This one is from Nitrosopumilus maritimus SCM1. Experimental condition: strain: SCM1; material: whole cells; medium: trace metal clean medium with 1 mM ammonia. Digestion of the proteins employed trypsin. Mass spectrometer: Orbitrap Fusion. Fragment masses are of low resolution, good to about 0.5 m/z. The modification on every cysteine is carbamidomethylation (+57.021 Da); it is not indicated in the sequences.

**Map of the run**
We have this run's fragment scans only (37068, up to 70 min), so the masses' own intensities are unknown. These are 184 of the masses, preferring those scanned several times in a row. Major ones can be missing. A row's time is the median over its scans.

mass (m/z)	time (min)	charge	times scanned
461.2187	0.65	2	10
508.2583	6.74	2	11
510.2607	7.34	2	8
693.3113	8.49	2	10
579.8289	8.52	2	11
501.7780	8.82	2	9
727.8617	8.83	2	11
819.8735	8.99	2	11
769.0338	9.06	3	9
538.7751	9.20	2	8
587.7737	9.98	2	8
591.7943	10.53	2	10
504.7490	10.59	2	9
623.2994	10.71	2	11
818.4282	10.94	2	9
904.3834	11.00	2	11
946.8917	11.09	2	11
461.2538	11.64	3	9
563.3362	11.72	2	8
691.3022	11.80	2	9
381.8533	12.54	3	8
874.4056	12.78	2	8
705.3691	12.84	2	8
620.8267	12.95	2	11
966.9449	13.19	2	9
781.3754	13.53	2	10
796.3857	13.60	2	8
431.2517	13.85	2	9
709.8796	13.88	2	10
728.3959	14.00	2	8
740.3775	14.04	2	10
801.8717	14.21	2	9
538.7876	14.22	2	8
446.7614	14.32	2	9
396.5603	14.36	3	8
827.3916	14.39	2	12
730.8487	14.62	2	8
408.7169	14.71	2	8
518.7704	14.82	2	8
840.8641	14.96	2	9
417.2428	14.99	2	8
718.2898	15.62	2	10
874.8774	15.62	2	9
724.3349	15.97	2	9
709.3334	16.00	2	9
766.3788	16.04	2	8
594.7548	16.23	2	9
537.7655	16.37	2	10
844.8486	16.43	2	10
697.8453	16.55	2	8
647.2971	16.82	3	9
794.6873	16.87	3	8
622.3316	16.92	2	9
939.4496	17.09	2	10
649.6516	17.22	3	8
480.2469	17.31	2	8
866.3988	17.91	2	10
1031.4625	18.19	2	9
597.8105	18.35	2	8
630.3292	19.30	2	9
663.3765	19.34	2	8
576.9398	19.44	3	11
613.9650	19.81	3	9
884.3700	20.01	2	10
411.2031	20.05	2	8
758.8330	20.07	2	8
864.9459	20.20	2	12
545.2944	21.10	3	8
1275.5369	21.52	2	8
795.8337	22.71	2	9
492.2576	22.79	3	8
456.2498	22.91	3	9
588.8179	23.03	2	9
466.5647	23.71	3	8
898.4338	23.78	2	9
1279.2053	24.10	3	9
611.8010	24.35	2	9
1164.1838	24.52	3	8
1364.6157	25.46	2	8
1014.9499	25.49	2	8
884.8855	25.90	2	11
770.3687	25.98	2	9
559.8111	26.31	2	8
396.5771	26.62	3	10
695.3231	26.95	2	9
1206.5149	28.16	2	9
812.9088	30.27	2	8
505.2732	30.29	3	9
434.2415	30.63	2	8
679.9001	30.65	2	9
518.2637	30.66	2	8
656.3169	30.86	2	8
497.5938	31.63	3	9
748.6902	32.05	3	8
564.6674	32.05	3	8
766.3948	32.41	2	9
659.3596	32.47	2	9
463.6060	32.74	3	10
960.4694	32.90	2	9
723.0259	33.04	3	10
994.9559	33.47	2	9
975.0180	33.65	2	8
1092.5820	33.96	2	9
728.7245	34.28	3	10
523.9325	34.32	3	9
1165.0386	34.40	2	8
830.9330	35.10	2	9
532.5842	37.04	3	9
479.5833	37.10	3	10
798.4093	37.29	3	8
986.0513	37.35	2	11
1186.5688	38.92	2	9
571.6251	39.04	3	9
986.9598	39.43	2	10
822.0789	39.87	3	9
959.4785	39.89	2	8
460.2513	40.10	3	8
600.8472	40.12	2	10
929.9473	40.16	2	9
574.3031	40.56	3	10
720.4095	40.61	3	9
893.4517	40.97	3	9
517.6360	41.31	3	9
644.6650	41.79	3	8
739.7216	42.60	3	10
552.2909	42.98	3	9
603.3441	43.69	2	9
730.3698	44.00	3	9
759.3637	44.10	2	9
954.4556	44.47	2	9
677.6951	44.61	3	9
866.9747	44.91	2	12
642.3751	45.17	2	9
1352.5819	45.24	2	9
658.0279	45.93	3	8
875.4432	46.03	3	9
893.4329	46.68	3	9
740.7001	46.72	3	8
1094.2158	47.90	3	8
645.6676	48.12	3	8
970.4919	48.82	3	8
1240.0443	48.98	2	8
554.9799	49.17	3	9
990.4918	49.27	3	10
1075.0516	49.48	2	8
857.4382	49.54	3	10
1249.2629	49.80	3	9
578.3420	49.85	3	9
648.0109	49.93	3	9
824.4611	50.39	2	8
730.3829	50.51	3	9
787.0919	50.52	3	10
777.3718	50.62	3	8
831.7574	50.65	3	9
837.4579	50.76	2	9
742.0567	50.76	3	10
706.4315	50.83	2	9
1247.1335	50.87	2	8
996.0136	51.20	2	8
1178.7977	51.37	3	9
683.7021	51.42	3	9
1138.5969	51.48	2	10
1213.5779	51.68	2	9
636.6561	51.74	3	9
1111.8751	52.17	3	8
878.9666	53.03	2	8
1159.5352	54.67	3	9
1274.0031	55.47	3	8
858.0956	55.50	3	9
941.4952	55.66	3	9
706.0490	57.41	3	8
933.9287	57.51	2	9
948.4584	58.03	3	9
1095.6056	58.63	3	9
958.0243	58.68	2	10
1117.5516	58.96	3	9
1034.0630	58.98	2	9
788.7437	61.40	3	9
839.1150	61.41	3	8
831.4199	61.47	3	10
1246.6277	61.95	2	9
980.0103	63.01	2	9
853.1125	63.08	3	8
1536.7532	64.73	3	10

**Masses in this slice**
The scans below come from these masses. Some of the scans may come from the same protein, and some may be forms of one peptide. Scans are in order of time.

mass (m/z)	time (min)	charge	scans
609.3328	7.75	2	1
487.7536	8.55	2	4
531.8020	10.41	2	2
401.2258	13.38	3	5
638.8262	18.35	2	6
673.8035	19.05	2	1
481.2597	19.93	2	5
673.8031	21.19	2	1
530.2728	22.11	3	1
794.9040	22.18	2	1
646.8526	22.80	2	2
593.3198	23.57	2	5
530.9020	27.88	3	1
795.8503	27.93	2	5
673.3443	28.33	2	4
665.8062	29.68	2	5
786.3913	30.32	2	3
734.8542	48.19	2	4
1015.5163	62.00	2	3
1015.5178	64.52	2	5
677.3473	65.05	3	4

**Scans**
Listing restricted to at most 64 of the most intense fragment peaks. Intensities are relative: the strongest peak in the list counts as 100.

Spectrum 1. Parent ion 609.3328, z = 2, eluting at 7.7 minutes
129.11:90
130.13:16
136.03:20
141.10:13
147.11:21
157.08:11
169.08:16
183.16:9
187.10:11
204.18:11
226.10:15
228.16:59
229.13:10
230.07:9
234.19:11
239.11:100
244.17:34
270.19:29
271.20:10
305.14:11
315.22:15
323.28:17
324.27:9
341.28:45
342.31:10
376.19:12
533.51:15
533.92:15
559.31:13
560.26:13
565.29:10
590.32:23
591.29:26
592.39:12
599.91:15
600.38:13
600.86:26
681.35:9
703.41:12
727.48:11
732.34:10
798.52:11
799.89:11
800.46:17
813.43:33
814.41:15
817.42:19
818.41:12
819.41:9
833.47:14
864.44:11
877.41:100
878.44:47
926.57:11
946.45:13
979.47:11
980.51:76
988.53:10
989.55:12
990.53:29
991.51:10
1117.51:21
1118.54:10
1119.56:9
Peptide call: VKIPVTM[Oxidation]DNGK
Assignment confidence: 99%
Fragment annotation: 129.11 y1-H2O, 147.11 y1, 187.10 y2-NH3, 204.18 y2, 228.16 b2, 323.28 b3-H2O, 341.28 b3, 600.38 precursor-H2O++, 681.35 y6, 877.41 y8, 878.44 y8 isotope, 990.53 y9, 991.51 y9 isotope, 1118.54 y10, 1119.56 y10 isotope

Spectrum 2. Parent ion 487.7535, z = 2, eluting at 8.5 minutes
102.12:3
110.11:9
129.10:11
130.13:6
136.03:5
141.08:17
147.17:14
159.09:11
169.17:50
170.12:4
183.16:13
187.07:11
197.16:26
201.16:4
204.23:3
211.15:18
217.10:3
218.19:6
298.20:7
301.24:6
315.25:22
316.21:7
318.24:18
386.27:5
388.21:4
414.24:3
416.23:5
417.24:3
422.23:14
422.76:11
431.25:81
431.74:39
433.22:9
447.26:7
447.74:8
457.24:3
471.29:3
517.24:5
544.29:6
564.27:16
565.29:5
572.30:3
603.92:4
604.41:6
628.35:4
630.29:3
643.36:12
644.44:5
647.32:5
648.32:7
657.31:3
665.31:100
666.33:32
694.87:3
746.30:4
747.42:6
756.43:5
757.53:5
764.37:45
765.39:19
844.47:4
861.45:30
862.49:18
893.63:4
Peptide call: IPVTMDNGK
Assignment confidence: 99%
Fragment annotation: 129.10 y1-H2O, 147.17 y1, 183.16 a2, 187.07 y2-NH3, 204.23 y2, 211.15 b2, 217.10 y4++, 301.24 y3-NH3, 318.24 y3, 416.23 y4-NH3, 422.23 y8-H2O++, 431.25 y8++, 433.22 y4, 564.27 y5, 565.29 y5 isotope, 647.32 y6-H2O, 648.32 y6-NH3, 657.31 b6, 665.31 y6, 666.33 y6 isotope, 746.30 y7-H2O, 747.42 y7-NH3, 764.37 y7, 765.39 y7 isotope, 844.47 y8-NH3, 861.45 y8, 862.49 y8 isotope

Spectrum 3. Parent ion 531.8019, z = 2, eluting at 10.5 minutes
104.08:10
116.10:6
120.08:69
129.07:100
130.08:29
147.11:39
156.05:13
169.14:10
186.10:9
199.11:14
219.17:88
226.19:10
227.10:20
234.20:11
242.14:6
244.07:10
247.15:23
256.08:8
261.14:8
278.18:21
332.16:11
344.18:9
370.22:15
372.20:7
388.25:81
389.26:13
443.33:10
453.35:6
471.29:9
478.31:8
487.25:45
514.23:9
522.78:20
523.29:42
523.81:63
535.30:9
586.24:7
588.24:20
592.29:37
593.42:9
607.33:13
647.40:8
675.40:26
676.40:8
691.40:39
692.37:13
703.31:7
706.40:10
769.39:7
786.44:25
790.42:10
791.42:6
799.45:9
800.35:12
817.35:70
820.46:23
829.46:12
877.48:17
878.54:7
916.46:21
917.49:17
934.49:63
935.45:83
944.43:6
Peptide call: KGSVVGFPGSK
Assignment confidence: 99%
Fragment annotation: 120.08 F immonium, 129.07 y1-H2O, 147.11 y1, 169.14 b2-NH3, 186.10 b2, 234.20 y2, 256.08 b3-NH3, 344.18 a4, 370.22 y4-H2O, 372.20 b4, 388.25 y4, 389.26 y4 isotope, 443.33 a5, 453.35 b5-H2O, 471.29 b5, 522.78 precursor-H2O++, 535.30 y5, 592.29 y6, 593.42 y6 isotope, 647.40 a7, 675.40 b7, 676.40 b7 isotope, 691.40 y7, 692.37 y7 isotope, 790.42 y8, 791.42 y8 isotope, 829.46 b9, 877.48 y9, 878.54 y9 isotope, 916.46 b10, 934.49 y10

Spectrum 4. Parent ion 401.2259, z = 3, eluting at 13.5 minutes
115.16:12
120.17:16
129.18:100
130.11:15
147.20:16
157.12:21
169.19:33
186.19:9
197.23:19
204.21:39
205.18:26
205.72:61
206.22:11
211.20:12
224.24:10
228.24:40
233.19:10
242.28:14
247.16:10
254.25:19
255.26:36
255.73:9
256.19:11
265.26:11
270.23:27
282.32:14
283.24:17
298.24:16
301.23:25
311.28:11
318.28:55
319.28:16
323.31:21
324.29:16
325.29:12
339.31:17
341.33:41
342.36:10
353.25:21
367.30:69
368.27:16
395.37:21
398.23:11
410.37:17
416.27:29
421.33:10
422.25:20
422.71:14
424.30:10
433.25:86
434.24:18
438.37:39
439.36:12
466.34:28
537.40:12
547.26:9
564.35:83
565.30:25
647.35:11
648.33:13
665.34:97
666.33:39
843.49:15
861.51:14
Against scan 1, this peptide measures about 16.00 Da lighter. Recurring here: scan 1's b2, b3, y1 and y2. Shifted by that mass: that scan's y6 to 665.34, y8 to 861.51.
Peptide call: VKIPVTMDNGK
Assignment confidence: 99%
Fragment annotation: 129.18 y1-H2O, 147.20 y1, 186.19 y2-H2O, 204.21 y2, 211.20 b2-NH3, 228.24 b2, 301.23 y3-NH3, 318.28 y3, 323.31 b3-H2O, 341.33 b3, 395.37 precursor-H2O+++, 410.37 a4, 416.27 y4-NH3, 421.33 b4-NH3, 433.25 y4, 434.24 y4 isotope, 438.37 b4, 439.36 b4 isotope, 537.40 b5, 564.35 y5, 565.30 y5 isotope, 665.34 y6, 666.33 y6 isotope, 861.51 y8

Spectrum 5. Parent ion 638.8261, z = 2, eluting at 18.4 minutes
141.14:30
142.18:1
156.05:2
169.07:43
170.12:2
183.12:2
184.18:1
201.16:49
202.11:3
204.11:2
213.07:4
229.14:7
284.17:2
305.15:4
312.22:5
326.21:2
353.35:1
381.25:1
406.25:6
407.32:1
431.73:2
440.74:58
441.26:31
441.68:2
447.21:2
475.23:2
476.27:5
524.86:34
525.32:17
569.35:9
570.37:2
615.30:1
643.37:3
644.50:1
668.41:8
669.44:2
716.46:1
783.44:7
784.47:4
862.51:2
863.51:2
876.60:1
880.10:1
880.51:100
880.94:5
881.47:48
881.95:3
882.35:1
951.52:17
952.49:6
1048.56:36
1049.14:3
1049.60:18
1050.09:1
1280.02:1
Peptide call: DIPAPDVYTTGK
Assignment confidence: 99%
Fragment annotation: 201.16 a2, 204.11 y2, 229.14 b2, 305.15 y3, 326.21 b3, 406.25 y4, 407.32 y4 isotope, 431.73 y8-H2O++, 440.74 y8++, 524.86 y10++, 569.35 y5, 570.37 y5 isotope, 668.41 y6, 669.44 y6 isotope, 783.44 y7, 784.47 y7 isotope, 862.51 y8-H2O, 880.51 y8, 951.52 y9, 952.49 y9 isotope, 1048.56 y10

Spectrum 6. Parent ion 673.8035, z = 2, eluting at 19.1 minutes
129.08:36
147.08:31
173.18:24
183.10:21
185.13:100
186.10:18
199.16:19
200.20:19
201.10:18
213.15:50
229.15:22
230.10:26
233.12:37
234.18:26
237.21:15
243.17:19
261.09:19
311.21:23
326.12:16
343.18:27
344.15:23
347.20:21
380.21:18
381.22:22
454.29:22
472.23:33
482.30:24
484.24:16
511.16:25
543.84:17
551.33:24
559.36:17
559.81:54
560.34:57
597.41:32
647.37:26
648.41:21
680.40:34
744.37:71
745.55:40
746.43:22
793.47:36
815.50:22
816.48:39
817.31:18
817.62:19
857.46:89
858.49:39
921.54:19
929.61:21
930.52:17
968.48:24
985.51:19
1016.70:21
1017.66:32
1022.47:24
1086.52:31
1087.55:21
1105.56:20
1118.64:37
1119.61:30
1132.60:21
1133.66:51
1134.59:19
Peptide call: EMTQIM[Oxidation]DTFSK
Assignment confidence: 99%
Fragment annotation: 129.08 y1-H2O, 147.08 y1, 233.12 a2, 234.18 y2, 243.17 b2-H2O, 261.09 b2, 381.22 y3, 472.23 b4-H2O, 482.30 y4, 543.84 y9++, 597.41 y5, 744.37 y6, 745.55 y6 isotope, 857.46 y7, 858.49 y7 isotope, 968.48 y8-NH3, 985.51 y8, 1086.52 y9, 1087.55 y9 isotope

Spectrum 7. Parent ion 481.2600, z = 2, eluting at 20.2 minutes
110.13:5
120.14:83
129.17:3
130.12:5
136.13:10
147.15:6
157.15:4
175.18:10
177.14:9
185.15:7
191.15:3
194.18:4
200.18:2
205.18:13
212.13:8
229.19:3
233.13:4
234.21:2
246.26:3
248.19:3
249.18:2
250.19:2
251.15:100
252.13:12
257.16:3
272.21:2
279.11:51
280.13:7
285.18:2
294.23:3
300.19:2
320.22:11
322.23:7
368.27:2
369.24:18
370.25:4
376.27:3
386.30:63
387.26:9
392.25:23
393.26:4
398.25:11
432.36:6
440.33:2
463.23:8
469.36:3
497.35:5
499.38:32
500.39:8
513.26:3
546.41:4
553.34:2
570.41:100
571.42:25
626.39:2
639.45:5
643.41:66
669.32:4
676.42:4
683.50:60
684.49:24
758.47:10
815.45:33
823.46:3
Peptide call: DYLAIPNR
Assignment confidence: 99%
Fragment annotation: 136.13 Y immonium, 157.15 y1-H2O, 175.18 y1, 251.15 a2, 272.21 y2-NH3, 279.11 b2, 368.27 y3-H2O, 369.24 y3-NH3, 370.25 y3-NH3 isotope, 386.30 y3, 387.26 y3 isotope, 392.25 b3, 393.26 b3 isotope, 463.23 b4, 499.38 y4, 500.39 y4 isotope, 553.34 y5-NH3, 570.41 y5, 571.42 y5 isotope, 683.50 y6, 684.49 y6 isotope

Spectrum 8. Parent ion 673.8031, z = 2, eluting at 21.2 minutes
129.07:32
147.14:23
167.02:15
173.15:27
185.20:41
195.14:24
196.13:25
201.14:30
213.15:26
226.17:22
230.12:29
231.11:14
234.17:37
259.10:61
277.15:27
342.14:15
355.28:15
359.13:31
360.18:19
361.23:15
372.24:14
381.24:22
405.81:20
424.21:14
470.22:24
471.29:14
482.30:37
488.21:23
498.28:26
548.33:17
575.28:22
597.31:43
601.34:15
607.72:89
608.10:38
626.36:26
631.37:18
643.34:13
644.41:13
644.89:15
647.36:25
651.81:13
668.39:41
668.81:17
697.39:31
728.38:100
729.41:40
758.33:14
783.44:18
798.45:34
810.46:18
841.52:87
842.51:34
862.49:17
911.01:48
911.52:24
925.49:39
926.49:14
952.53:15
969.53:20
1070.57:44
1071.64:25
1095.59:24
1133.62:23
Same precursor as scan 6, but 2 min later. A modification may sit on another residue here, which would move the fragments between the two sites. Recurring here: scan 6's y1, y2, y3, y4 and y5.
Peptide call: EM[Oxidation]TQIMDTFSK
Assignment confidence: 99%
Fragment annotation: 129.07 y1-H2O, 147.14 y1, 234.17 y2, 259.10 b2-H2O, 277.15 b2, 381.24 y3, 482.30 y4, 488.21 b4-H2O, 597.31 y5, 601.34 b5-H2O, 728.38 y6, 729.41 y6 isotope, 841.52 y7, 842.51 y7 isotope, 952.53 y8-NH3, 969.53 y8, 1070.57 y9, 1071.64 y9 isotope, 1095.59 b9-H2O

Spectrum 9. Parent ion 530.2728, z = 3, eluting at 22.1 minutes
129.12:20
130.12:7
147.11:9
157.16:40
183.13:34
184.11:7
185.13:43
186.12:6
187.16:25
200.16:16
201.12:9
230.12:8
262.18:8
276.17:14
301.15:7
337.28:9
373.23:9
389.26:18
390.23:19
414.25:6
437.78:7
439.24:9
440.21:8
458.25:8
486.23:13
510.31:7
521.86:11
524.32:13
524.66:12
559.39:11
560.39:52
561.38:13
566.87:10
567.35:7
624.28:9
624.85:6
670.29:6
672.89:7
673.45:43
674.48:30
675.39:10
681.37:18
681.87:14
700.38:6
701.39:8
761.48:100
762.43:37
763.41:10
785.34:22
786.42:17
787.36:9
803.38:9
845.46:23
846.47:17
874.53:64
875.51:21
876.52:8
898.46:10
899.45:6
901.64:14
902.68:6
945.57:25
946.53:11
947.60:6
Peptide call: QVNDACDILGIKDK
Assignment confidence: 99%
Fragment annotation: 129.12 y1-H2O, 147.11 y1, 200.16 a2, 262.18 y2, 301.15 y8+++, 337.28 y6++, 373.23 y3-NH3, 390.23 y3, 439.24 b4-H2O, 510.31 b5-H2O, 524.32 precursor-H2O+++, 560.39 y5, 561.38 y5 isotope, 566.87 y10++, 624.28 y11++, 670.29 b6-H2O, 673.45 y6, 681.37 y12++, 785.34 b7-H2O, 803.38 b7, 901.64 y8, 902.68 y8 isotope

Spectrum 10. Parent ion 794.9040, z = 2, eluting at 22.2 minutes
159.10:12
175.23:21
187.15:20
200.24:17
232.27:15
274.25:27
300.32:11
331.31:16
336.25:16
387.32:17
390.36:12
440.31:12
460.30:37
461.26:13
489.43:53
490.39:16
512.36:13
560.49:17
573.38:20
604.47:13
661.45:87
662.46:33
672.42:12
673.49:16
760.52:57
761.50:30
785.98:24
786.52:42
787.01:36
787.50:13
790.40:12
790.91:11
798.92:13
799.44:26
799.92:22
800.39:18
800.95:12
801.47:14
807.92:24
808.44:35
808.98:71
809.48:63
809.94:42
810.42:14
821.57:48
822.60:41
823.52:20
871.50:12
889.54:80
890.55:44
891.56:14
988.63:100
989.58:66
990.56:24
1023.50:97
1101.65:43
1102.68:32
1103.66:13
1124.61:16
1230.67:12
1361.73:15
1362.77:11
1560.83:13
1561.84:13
Same neutral mass as scan 9, in a different charge state and at about the same time. The peaks in common include scan 9's y3, y5 and y6.
Peptide call: QVNDACDILGIKDK
Assignment confidence: 90%
Fragment annotation: 200.24 a2, 390.36 y3, 440.31 b4-NH3, 560.49 y5, 673.49 y6, 785.98 precursor-H2O++, 786.52 y7, 1230.67 y11-NH3, 1361.73 y12, 1362.77 y12 isotope

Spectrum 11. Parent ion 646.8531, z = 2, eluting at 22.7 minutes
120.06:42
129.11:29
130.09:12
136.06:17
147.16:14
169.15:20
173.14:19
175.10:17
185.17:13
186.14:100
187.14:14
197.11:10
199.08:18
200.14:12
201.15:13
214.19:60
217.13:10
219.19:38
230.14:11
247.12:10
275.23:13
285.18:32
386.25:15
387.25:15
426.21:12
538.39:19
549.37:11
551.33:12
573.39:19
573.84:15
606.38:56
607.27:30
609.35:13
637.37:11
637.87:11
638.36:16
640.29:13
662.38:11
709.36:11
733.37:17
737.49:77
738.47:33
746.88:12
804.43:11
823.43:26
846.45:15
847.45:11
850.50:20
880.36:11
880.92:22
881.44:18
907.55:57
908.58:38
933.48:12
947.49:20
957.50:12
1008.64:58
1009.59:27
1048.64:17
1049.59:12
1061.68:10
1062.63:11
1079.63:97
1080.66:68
Peptide call: NVATGLGAAYTVR
Assignment confidence: 99%
Fragment annotation: 136.06 Y immonium, 175.10 y1, 186.14 a2, 197.11 b2-NH3, 214.19 b2, 285.18 b3, 386.25 b4, 426.21 b5-NH3, 538.39 y4, 609.35 y5, 637.87 precursor-H2O++, 662.38 y6-H2O, 737.49 y7, 738.47 y7 isotope, 850.50 y8, 907.55 y9, 908.58 y9 isotope, 1008.64 y10, 1009.59 y10 isotope, 1062.63 y11-NH3, 1079.63 y11, 1080.66 y11 isotope

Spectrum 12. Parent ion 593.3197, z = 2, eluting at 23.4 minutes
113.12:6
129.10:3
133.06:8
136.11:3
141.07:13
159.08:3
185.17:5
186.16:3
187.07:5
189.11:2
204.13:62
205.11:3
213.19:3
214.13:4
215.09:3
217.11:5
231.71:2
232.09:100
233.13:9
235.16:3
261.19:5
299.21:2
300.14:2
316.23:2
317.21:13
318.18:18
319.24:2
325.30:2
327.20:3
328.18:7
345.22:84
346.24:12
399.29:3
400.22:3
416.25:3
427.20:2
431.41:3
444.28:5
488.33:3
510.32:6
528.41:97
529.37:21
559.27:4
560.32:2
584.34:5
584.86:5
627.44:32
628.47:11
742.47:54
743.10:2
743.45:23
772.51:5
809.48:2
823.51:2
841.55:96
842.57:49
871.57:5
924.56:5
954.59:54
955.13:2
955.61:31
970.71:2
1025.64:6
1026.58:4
Peptide call: CAIVDVPLGGGK
Assignment confidence: 99%
Fragment annotation: 129.10 y1-H2O, 133.06 a1, 187.07 y2-NH3, 204.13 y2 or a2, 214.13 b2-H2O, 232.09 b2, 261.19 y3, 300.14 y4-H2O, 317.21 a3, 318.18 y4, 327.20 b3-H2O, 328.18 b3-NH3, 345.22 b3, 416.25 a4, 431.41 y5, 444.28 b4, 510.32 y6-H2O, 528.41 y6, 529.37 y6 isotope, 559.27 b5, 584.34 precursor-H2O++, 627.44 y7, 628.47 y7 isotope, 742.47 y8, 823.51 y9-H2O, 841.55 y9, 842.57 y9 isotope, 954.59 y10, 1025.64 y11, 1026.58 y11 isotope

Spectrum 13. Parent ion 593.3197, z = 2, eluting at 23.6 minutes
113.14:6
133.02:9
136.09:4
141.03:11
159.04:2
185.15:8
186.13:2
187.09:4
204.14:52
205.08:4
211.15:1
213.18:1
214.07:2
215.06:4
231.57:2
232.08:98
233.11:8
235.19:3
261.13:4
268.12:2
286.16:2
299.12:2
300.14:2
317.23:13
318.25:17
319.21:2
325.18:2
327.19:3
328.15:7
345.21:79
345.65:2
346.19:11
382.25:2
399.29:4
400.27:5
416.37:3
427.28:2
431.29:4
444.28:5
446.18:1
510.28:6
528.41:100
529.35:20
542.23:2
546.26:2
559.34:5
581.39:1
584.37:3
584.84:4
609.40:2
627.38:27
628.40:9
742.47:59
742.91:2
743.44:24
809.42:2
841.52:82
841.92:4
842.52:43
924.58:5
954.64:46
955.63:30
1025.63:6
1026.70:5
Same precursor as scan 12 and at about the same time. The peaks in common include scan 12's y4, y5, y6, y7, y8, y9, y10 and y11.
Peptide call: CAIVDVPLGGGK
Assignment confidence: 99%
Fragment annotation: 133.02 a1, 187.09 y2-NH3, 204.14 y2 or a2, 214.07 b2-H2O, 215.06 b2-NH3, 232.08 b2, 261.13 y3, 300.14 y4-H2O, 317.23 a3, 318.25 y4, 327.19 b3-H2O, 328.15 b3-NH3, 345.21 b3, 416.37 a4, 427.28 b4-NH3, 431.29 y5, 444.28 b4, 528.41 y6, 529.35 y6 isotope, 559.34 b5, 584.37 precursor-H2O++, 609.40 y7-H2O, 627.38 y7, 628.40 y7 isotope, 742.47 y8, 841.52 y9, 954.64 y10, 955.63 y10 isotope, 1025.63 y11, 1026.70 y11 isotope

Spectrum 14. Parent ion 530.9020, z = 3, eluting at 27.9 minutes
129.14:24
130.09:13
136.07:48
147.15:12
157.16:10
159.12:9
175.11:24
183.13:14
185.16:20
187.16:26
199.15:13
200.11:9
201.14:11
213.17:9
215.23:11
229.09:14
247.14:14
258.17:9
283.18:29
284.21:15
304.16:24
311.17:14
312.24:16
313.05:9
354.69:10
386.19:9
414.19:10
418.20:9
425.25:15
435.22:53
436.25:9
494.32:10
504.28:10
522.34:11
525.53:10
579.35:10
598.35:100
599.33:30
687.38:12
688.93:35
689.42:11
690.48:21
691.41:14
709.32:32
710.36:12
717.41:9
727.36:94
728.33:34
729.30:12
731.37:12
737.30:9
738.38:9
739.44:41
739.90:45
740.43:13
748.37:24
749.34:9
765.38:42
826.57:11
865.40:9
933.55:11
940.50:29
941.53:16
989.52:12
Peptide call: YFNPEGGVEYMER
Assignment confidence: 99%
Fragment annotation: 136.07 Y immonium, 157.16 y1-H2O, 175.11 y1, 283.18 a2, 304.16 y2, 311.17 b2, 354.69 b6++, 418.20 y3-NH3, 425.25 b3, 435.22 y3, 436.25 y3 isotope, 494.32 a4, 504.28 b4-H2O, 522.34 b4, 598.35 y4, 599.33 y4 isotope, 727.36 y5, 728.33 y5 isotope, 765.38 b7, 826.57 y6, 940.50 y8, 941.53 y8 isotope

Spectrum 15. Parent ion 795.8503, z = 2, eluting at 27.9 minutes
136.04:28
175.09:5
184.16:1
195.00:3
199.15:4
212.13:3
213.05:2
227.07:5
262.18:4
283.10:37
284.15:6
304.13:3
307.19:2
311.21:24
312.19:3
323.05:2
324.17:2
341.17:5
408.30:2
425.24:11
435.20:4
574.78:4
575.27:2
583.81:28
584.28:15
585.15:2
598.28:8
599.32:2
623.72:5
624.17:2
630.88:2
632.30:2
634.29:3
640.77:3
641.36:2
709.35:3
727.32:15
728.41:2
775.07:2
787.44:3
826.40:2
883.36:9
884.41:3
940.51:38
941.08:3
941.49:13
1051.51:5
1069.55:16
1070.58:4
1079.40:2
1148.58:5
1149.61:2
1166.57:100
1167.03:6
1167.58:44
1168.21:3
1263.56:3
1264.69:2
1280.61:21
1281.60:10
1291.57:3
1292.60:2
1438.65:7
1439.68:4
Same neutral mass as scan 14, at another charge and at about the same time. The peaks in common include scan 14's b3, y1, y2, y3, y4, y5, y6 and y8.
Peptide call: YFNPEGGVEYMER
Assignment confidence: 99%
Fragment annotation: 175.09 y1, 283.10 a2, 304.13 y2, 311.21 b2, 408.30 b3-NH3, 425.24 b3, 435.20 y3, 574.78 y10-H2O++, 583.81 y10++, 598.28 y4, 599.32 y4 isotope, 634.29 b5-NH3, 640.77 y11++, 709.35 y5-H2O, 727.32 y5, 728.41 y5 isotope, 826.40 y6, 883.36 y7, 884.41 y7 isotope, 940.51 y8, 1051.51 y9-H2O, 1069.55 y9, 1070.58 y9 isotope, 1148.58 y10-H2O, 1166.57 y10, 1263.56 y11-NH3, 1264.69 y11-NH3 isotope, 1280.61 y11, 1281.60 y11 isotope

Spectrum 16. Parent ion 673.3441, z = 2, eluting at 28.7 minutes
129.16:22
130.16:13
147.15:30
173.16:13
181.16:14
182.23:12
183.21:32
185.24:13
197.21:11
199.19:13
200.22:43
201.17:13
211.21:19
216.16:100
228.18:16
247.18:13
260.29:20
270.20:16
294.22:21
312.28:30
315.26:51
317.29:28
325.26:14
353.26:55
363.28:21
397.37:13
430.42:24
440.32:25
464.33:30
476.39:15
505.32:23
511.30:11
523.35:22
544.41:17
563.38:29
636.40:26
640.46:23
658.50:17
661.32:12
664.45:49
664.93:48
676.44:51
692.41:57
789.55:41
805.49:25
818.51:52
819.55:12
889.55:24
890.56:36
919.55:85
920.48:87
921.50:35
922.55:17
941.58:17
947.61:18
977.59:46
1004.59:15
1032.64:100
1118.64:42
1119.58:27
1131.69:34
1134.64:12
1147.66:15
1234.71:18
Against scan 10, this peptide measures about 243.12 Da lighter. Shifted by that mass: scan 10's y3 to 147.15 (y1 here), y5 to 317.29 (y3 here), y6 to 430.42 (y4 here), y12 to 1118.64 (y10 here).
Peptide call: QVNDACDILGIK
Assignment confidence: 99%
Fragment annotation: 129.16 y1-H2O, 147.15 y1, 200.22 a2, 211.21 b2-NH3, 228.18 b2, 260.29 y2, 317.29 y3, 325.26 b3-NH3, 430.42 y4, 440.32 b4-NH3, 511.30 b5-NH3, 640.46 y6-H2O, 658.50 y6, 664.45 precursor-H2O++, 818.51 y7, 819.55 y7 isotope, 889.55 y8, 1004.59 y9, 1118.64 y10, 1119.58 y10 isotope

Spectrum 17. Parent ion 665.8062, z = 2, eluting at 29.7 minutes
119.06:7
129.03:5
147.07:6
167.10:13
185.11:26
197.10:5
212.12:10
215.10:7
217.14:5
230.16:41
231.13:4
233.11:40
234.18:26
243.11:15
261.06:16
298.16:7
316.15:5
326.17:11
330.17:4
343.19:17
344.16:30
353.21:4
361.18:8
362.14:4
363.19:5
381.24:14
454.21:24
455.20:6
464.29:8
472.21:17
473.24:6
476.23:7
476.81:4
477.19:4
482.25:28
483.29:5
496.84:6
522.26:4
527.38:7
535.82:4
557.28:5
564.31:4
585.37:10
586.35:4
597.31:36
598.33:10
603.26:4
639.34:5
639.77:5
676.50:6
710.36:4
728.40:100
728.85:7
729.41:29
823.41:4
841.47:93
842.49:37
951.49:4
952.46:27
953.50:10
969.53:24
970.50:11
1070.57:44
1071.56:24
Compared with scan 8, this peptide measures about 15.99 Da lighter. Recurring here: scan 8's y2, y3, y4, y5, y6, y7, y8 and y9. Moved by the same mass: scan 8's b2 to 261.06.
Peptide call: EMTQIMDTFSK
Assignment confidence: 99%
Fragment annotation: 147.07 y1, 217.14 y2-NH3, 233.11 a2, 234.18 y2, 243.11 b2-H2O, 261.06 b2, 344.16 b3-H2O, 362.14 b3, 363.19 y3-H2O, 381.24 y3, 464.29 y4-H2O, 472.21 b4-H2O, 482.25 y4, 483.29 y4 isotope, 535.82 y9++, 585.37 b5-H2O, 597.31 y5, 598.33 y5 isotope, 603.26 b5, 710.36 y6-H2O, 728.40 y6, 823.41 y7-H2O, 841.47 y7, 842.49 y7 isotope, 951.49 y8-H2O, 952.46 y8-NH3, 953.50 y8-NH3 isotope, 969.53 y8, 970.50 y8 isotope, 1070.57 y9, 1071.56 y9 isotope

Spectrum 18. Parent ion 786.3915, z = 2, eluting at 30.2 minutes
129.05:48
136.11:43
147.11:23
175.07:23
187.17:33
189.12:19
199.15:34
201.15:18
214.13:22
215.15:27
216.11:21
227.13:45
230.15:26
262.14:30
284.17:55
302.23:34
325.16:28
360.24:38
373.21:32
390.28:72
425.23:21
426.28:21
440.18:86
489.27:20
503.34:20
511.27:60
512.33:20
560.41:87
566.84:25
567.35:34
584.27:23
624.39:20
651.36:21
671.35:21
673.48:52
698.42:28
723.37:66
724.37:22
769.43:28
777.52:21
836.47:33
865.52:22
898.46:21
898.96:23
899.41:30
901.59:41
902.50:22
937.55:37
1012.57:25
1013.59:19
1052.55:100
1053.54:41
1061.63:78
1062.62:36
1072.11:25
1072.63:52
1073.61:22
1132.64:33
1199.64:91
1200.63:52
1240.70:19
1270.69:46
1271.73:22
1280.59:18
Compared with scan 10, this peptide measures about 17.03 Da lighter. Recurring here: scan 10's y3, y5 and y6.
Peptide call: [Gln->pyro-Glu]-QVNDACDILGIKDK
Assignment confidence: 99%
Fragment annotation: 129.05 y1-H2O, 147.11 y1, 262.14 y2, 325.16 b3, 390.28 y3, 440.18 b4, 503.34 y4, 511.27 b5, 512.33 b5 isotope, 560.41 y5, 566.84 y10++, 624.39 y11++, 671.35 b6, 673.48 y6, 769.43 y7-NH3 or b7-NH3, 777.52 precursor-H2O++, 899.41 b8, 901.59 y8, 902.50 y8 isotope, 1012.57 b9, 1013.59 b9 isotope, 1061.63 y9, 1062.62 y9 isotope, 1132.64 y10

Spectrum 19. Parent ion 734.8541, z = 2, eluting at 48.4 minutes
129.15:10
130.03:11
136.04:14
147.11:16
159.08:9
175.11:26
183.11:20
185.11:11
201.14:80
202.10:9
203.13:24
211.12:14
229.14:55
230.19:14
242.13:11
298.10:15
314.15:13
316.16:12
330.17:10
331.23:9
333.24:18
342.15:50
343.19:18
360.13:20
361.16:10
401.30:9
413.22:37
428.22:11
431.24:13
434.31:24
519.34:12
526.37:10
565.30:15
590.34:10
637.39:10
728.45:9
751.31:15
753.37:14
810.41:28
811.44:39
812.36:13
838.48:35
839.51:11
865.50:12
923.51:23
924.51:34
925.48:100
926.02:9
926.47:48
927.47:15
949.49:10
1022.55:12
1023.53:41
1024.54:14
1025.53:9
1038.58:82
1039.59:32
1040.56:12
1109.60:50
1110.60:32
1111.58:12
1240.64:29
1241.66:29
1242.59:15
Peptide call: EVMALSSWMTWK
Assignment confidence: 99%
Fragment annotation: 129.15 y1-H2O, 147.11 y1, 159.08 W immonium, 201.14 a2, 211.12 b2-H2O, 229.14 b2, 333.24 y2, 342.15 b3-H2O, 360.13 b3, 413.22 b4-H2O, 431.24 b4, 434.31 y3, 526.37 b5-H2O, 565.30 y4, 751.31 y5, 838.48 y6, 839.51 y6 isotope, 925.48 y7, 1038.58 y8, 1039.59 y8 isotope, 1109.60 y9, 1110.60 y9 isotope, 1240.64 y10

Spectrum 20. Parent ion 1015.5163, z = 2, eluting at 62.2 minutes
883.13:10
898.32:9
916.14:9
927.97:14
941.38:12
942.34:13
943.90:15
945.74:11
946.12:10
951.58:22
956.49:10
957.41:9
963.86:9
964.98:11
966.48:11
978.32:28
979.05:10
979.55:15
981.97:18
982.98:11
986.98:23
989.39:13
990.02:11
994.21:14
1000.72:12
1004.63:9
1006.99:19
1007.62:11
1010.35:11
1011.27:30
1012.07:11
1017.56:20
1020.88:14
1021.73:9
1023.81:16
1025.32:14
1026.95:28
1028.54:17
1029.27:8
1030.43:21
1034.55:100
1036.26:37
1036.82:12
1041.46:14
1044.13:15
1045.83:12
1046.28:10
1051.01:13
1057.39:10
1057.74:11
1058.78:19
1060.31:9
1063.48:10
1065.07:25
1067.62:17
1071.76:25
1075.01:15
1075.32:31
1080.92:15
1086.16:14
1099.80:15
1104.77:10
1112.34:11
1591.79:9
Peptide call: VVLQGFGNASTFAGEYLEK
Assignment confidence: 60%
Fragment annotation: 956.49 y8

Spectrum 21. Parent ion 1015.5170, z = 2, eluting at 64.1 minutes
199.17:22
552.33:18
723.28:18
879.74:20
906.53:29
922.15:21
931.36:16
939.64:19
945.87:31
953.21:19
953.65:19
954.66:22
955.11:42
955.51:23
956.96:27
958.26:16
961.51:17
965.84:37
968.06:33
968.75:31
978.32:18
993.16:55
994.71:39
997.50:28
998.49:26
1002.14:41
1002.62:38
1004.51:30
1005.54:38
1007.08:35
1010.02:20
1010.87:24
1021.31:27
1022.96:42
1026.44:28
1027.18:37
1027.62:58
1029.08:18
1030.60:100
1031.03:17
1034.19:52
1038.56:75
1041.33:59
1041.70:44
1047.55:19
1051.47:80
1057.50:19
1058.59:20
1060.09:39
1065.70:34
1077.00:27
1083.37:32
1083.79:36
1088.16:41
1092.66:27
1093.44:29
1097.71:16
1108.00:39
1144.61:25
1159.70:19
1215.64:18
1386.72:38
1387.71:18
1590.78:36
Peptide call: VVLQGFGNASTFAGEYLEK
Assignment confidence: 90%
Fragment annotation: 199.17 b2, 552.33 y4, 955.51 b10-H2O, 965.84 y18++, 1057.50 y9, 1144.61 y10, 1215.64 y11, 1386.72 y13, 1387.71 y13 isotope, 1590.78 y15

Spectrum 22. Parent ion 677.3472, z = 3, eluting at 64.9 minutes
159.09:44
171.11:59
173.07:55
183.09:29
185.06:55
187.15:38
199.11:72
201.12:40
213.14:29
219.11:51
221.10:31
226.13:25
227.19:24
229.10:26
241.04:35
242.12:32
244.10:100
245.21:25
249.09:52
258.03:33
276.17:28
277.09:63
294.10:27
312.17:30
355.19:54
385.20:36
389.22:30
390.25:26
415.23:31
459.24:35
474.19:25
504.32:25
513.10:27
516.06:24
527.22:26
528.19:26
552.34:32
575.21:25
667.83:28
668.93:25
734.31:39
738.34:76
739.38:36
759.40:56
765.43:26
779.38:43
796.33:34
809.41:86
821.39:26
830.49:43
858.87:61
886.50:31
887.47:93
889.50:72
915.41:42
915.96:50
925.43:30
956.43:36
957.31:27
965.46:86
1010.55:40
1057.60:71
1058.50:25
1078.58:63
Same neutral mass as scan 21, in a different charge state. The peaks in common include that scan's b2, y4 and y9.
Peptide call: VVLQGFGNASTFAGEYLEK
Assignment confidence: 99%
Fragment annotation: 171.11 a2, 199.11 b2, 276.17 y2, 294.10 b3-H2O, 312.17 b3, 389.22 y3, 552.34 y4, 738.34 y6, 739.38 y6 isotope, 796.33 y15++, 809.41 y7, 821.39 b16++, 886.50 b9, 956.43 y8, 957.31 y8 isotope, 1057.60 y9, 1058.50 y9 isotope

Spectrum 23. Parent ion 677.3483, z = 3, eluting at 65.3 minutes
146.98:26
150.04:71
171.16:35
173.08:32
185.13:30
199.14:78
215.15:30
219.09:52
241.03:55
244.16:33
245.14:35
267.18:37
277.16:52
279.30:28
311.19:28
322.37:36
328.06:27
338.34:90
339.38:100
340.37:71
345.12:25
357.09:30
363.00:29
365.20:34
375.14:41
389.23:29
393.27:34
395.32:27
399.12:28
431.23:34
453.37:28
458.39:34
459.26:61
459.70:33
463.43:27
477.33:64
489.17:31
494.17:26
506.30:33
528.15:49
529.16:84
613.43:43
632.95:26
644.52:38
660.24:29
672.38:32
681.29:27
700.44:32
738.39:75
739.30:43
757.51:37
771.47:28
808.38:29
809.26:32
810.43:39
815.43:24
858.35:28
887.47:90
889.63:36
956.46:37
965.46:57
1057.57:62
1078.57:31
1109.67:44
The same precursor as scan 22 and at about the same time. Shared peaks include scan 22's b2, y3, y6, y8 and y9.
Peptide call: VVLQGFGNASTFAGEYLEK
Assignment confidence: 99%
Fragment annotation: 146.98 y1, 171.16 a2, 199.14 b2, 389.23 y3, 644.52 b6, 681.29 y5, 738.39 y6, 739.30 y6 isotope, 815.43 b8, 956.46 y8, 1057.57 y9

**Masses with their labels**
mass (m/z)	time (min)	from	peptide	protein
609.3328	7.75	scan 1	VKIPVTM[Oxidation]DNGK	Glutamate dehydrogenase (A9A2G9)
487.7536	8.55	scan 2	IPVTMDNGK	Glutamate dehydrogenase (A9A2G9)
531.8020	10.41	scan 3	KGSVVGFPGSK	Glutamate dehydrogenase (A9A2G9)
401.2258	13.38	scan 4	VKIPVTMDNGK	Glutamate dehydrogenase (A9A2G9)
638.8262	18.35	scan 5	DIPAPDVYTTGK	Glutamate dehydrogenase (A9A2G9)
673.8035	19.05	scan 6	EMTQIM[Oxidation]DTFSK	Glutamate dehydrogenase (A9A2G9)
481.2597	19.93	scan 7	DYLAIPNR	Glutamate dehydrogenase (A9A2G9)
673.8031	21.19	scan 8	EM[Oxidation]TQIMDTFSK	Glutamate dehydrogenase (A9A2G9)
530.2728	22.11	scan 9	QVNDACDILGIKDK	Glutamate dehydrogenase (A9A2G9)
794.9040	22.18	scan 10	QVNDACDILGIKDK	Glutamate dehydrogenase (A9A2G9)
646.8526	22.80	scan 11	NVATGLGAAYTVR	Glutamate dehydrogenase (A9A2G9)
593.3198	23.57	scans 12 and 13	CAIVDVPLGGGK	Glutamate dehydrogenase (A9A2G9)
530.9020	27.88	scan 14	YFNPEGGVEYMER	Glutamate dehydrogenase (A9A2G9)
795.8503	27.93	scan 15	YFNPEGGVEYMER	Glutamate dehydrogenase (A9A2G9)
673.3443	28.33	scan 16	QVNDACDILGIK	Glutamate dehydrogenase (A9A2G9)
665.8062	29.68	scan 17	EMTQIMDTFSK	Glutamate dehydrogenase (A9A2G9)
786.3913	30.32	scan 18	[Gln->pyro-Glu]-QVNDACDILGIKDK	Glutamate dehydrogenase (A9A2G9)
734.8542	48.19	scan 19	EVMALSSWMTWK	Glutamate dehydrogenase (A9A2G9)
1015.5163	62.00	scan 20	VVLQGFGNASTFAGEYLEK (uncertain)	Glutamate dehydrogenase (A9A2G9), if the peptide is right
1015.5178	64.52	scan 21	VVLQGFGNASTFAGEYLEK	Glutamate dehydrogenase (A9A2G9)
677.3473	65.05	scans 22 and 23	VVLQGFGNASTFAGEYLEK	Glutamate dehydrogenase (A9A2G9)

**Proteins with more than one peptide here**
- Scans 1, 2, 3, 4, 5, 6, 7, 8, 9, 10, 11, 12, 13, 14, 15, 16, 17, 18, 19, 21, 22 and 23: 13 peptides of Glutamate dehydrogenase (Nmar_1312, A9A2G9). These scans cover residues 13-26, 30-37, 41-51, 75-111, 148-170, 195-207, 222-240 and 273-283 of its 424 residues. Scan 20 may belong here too.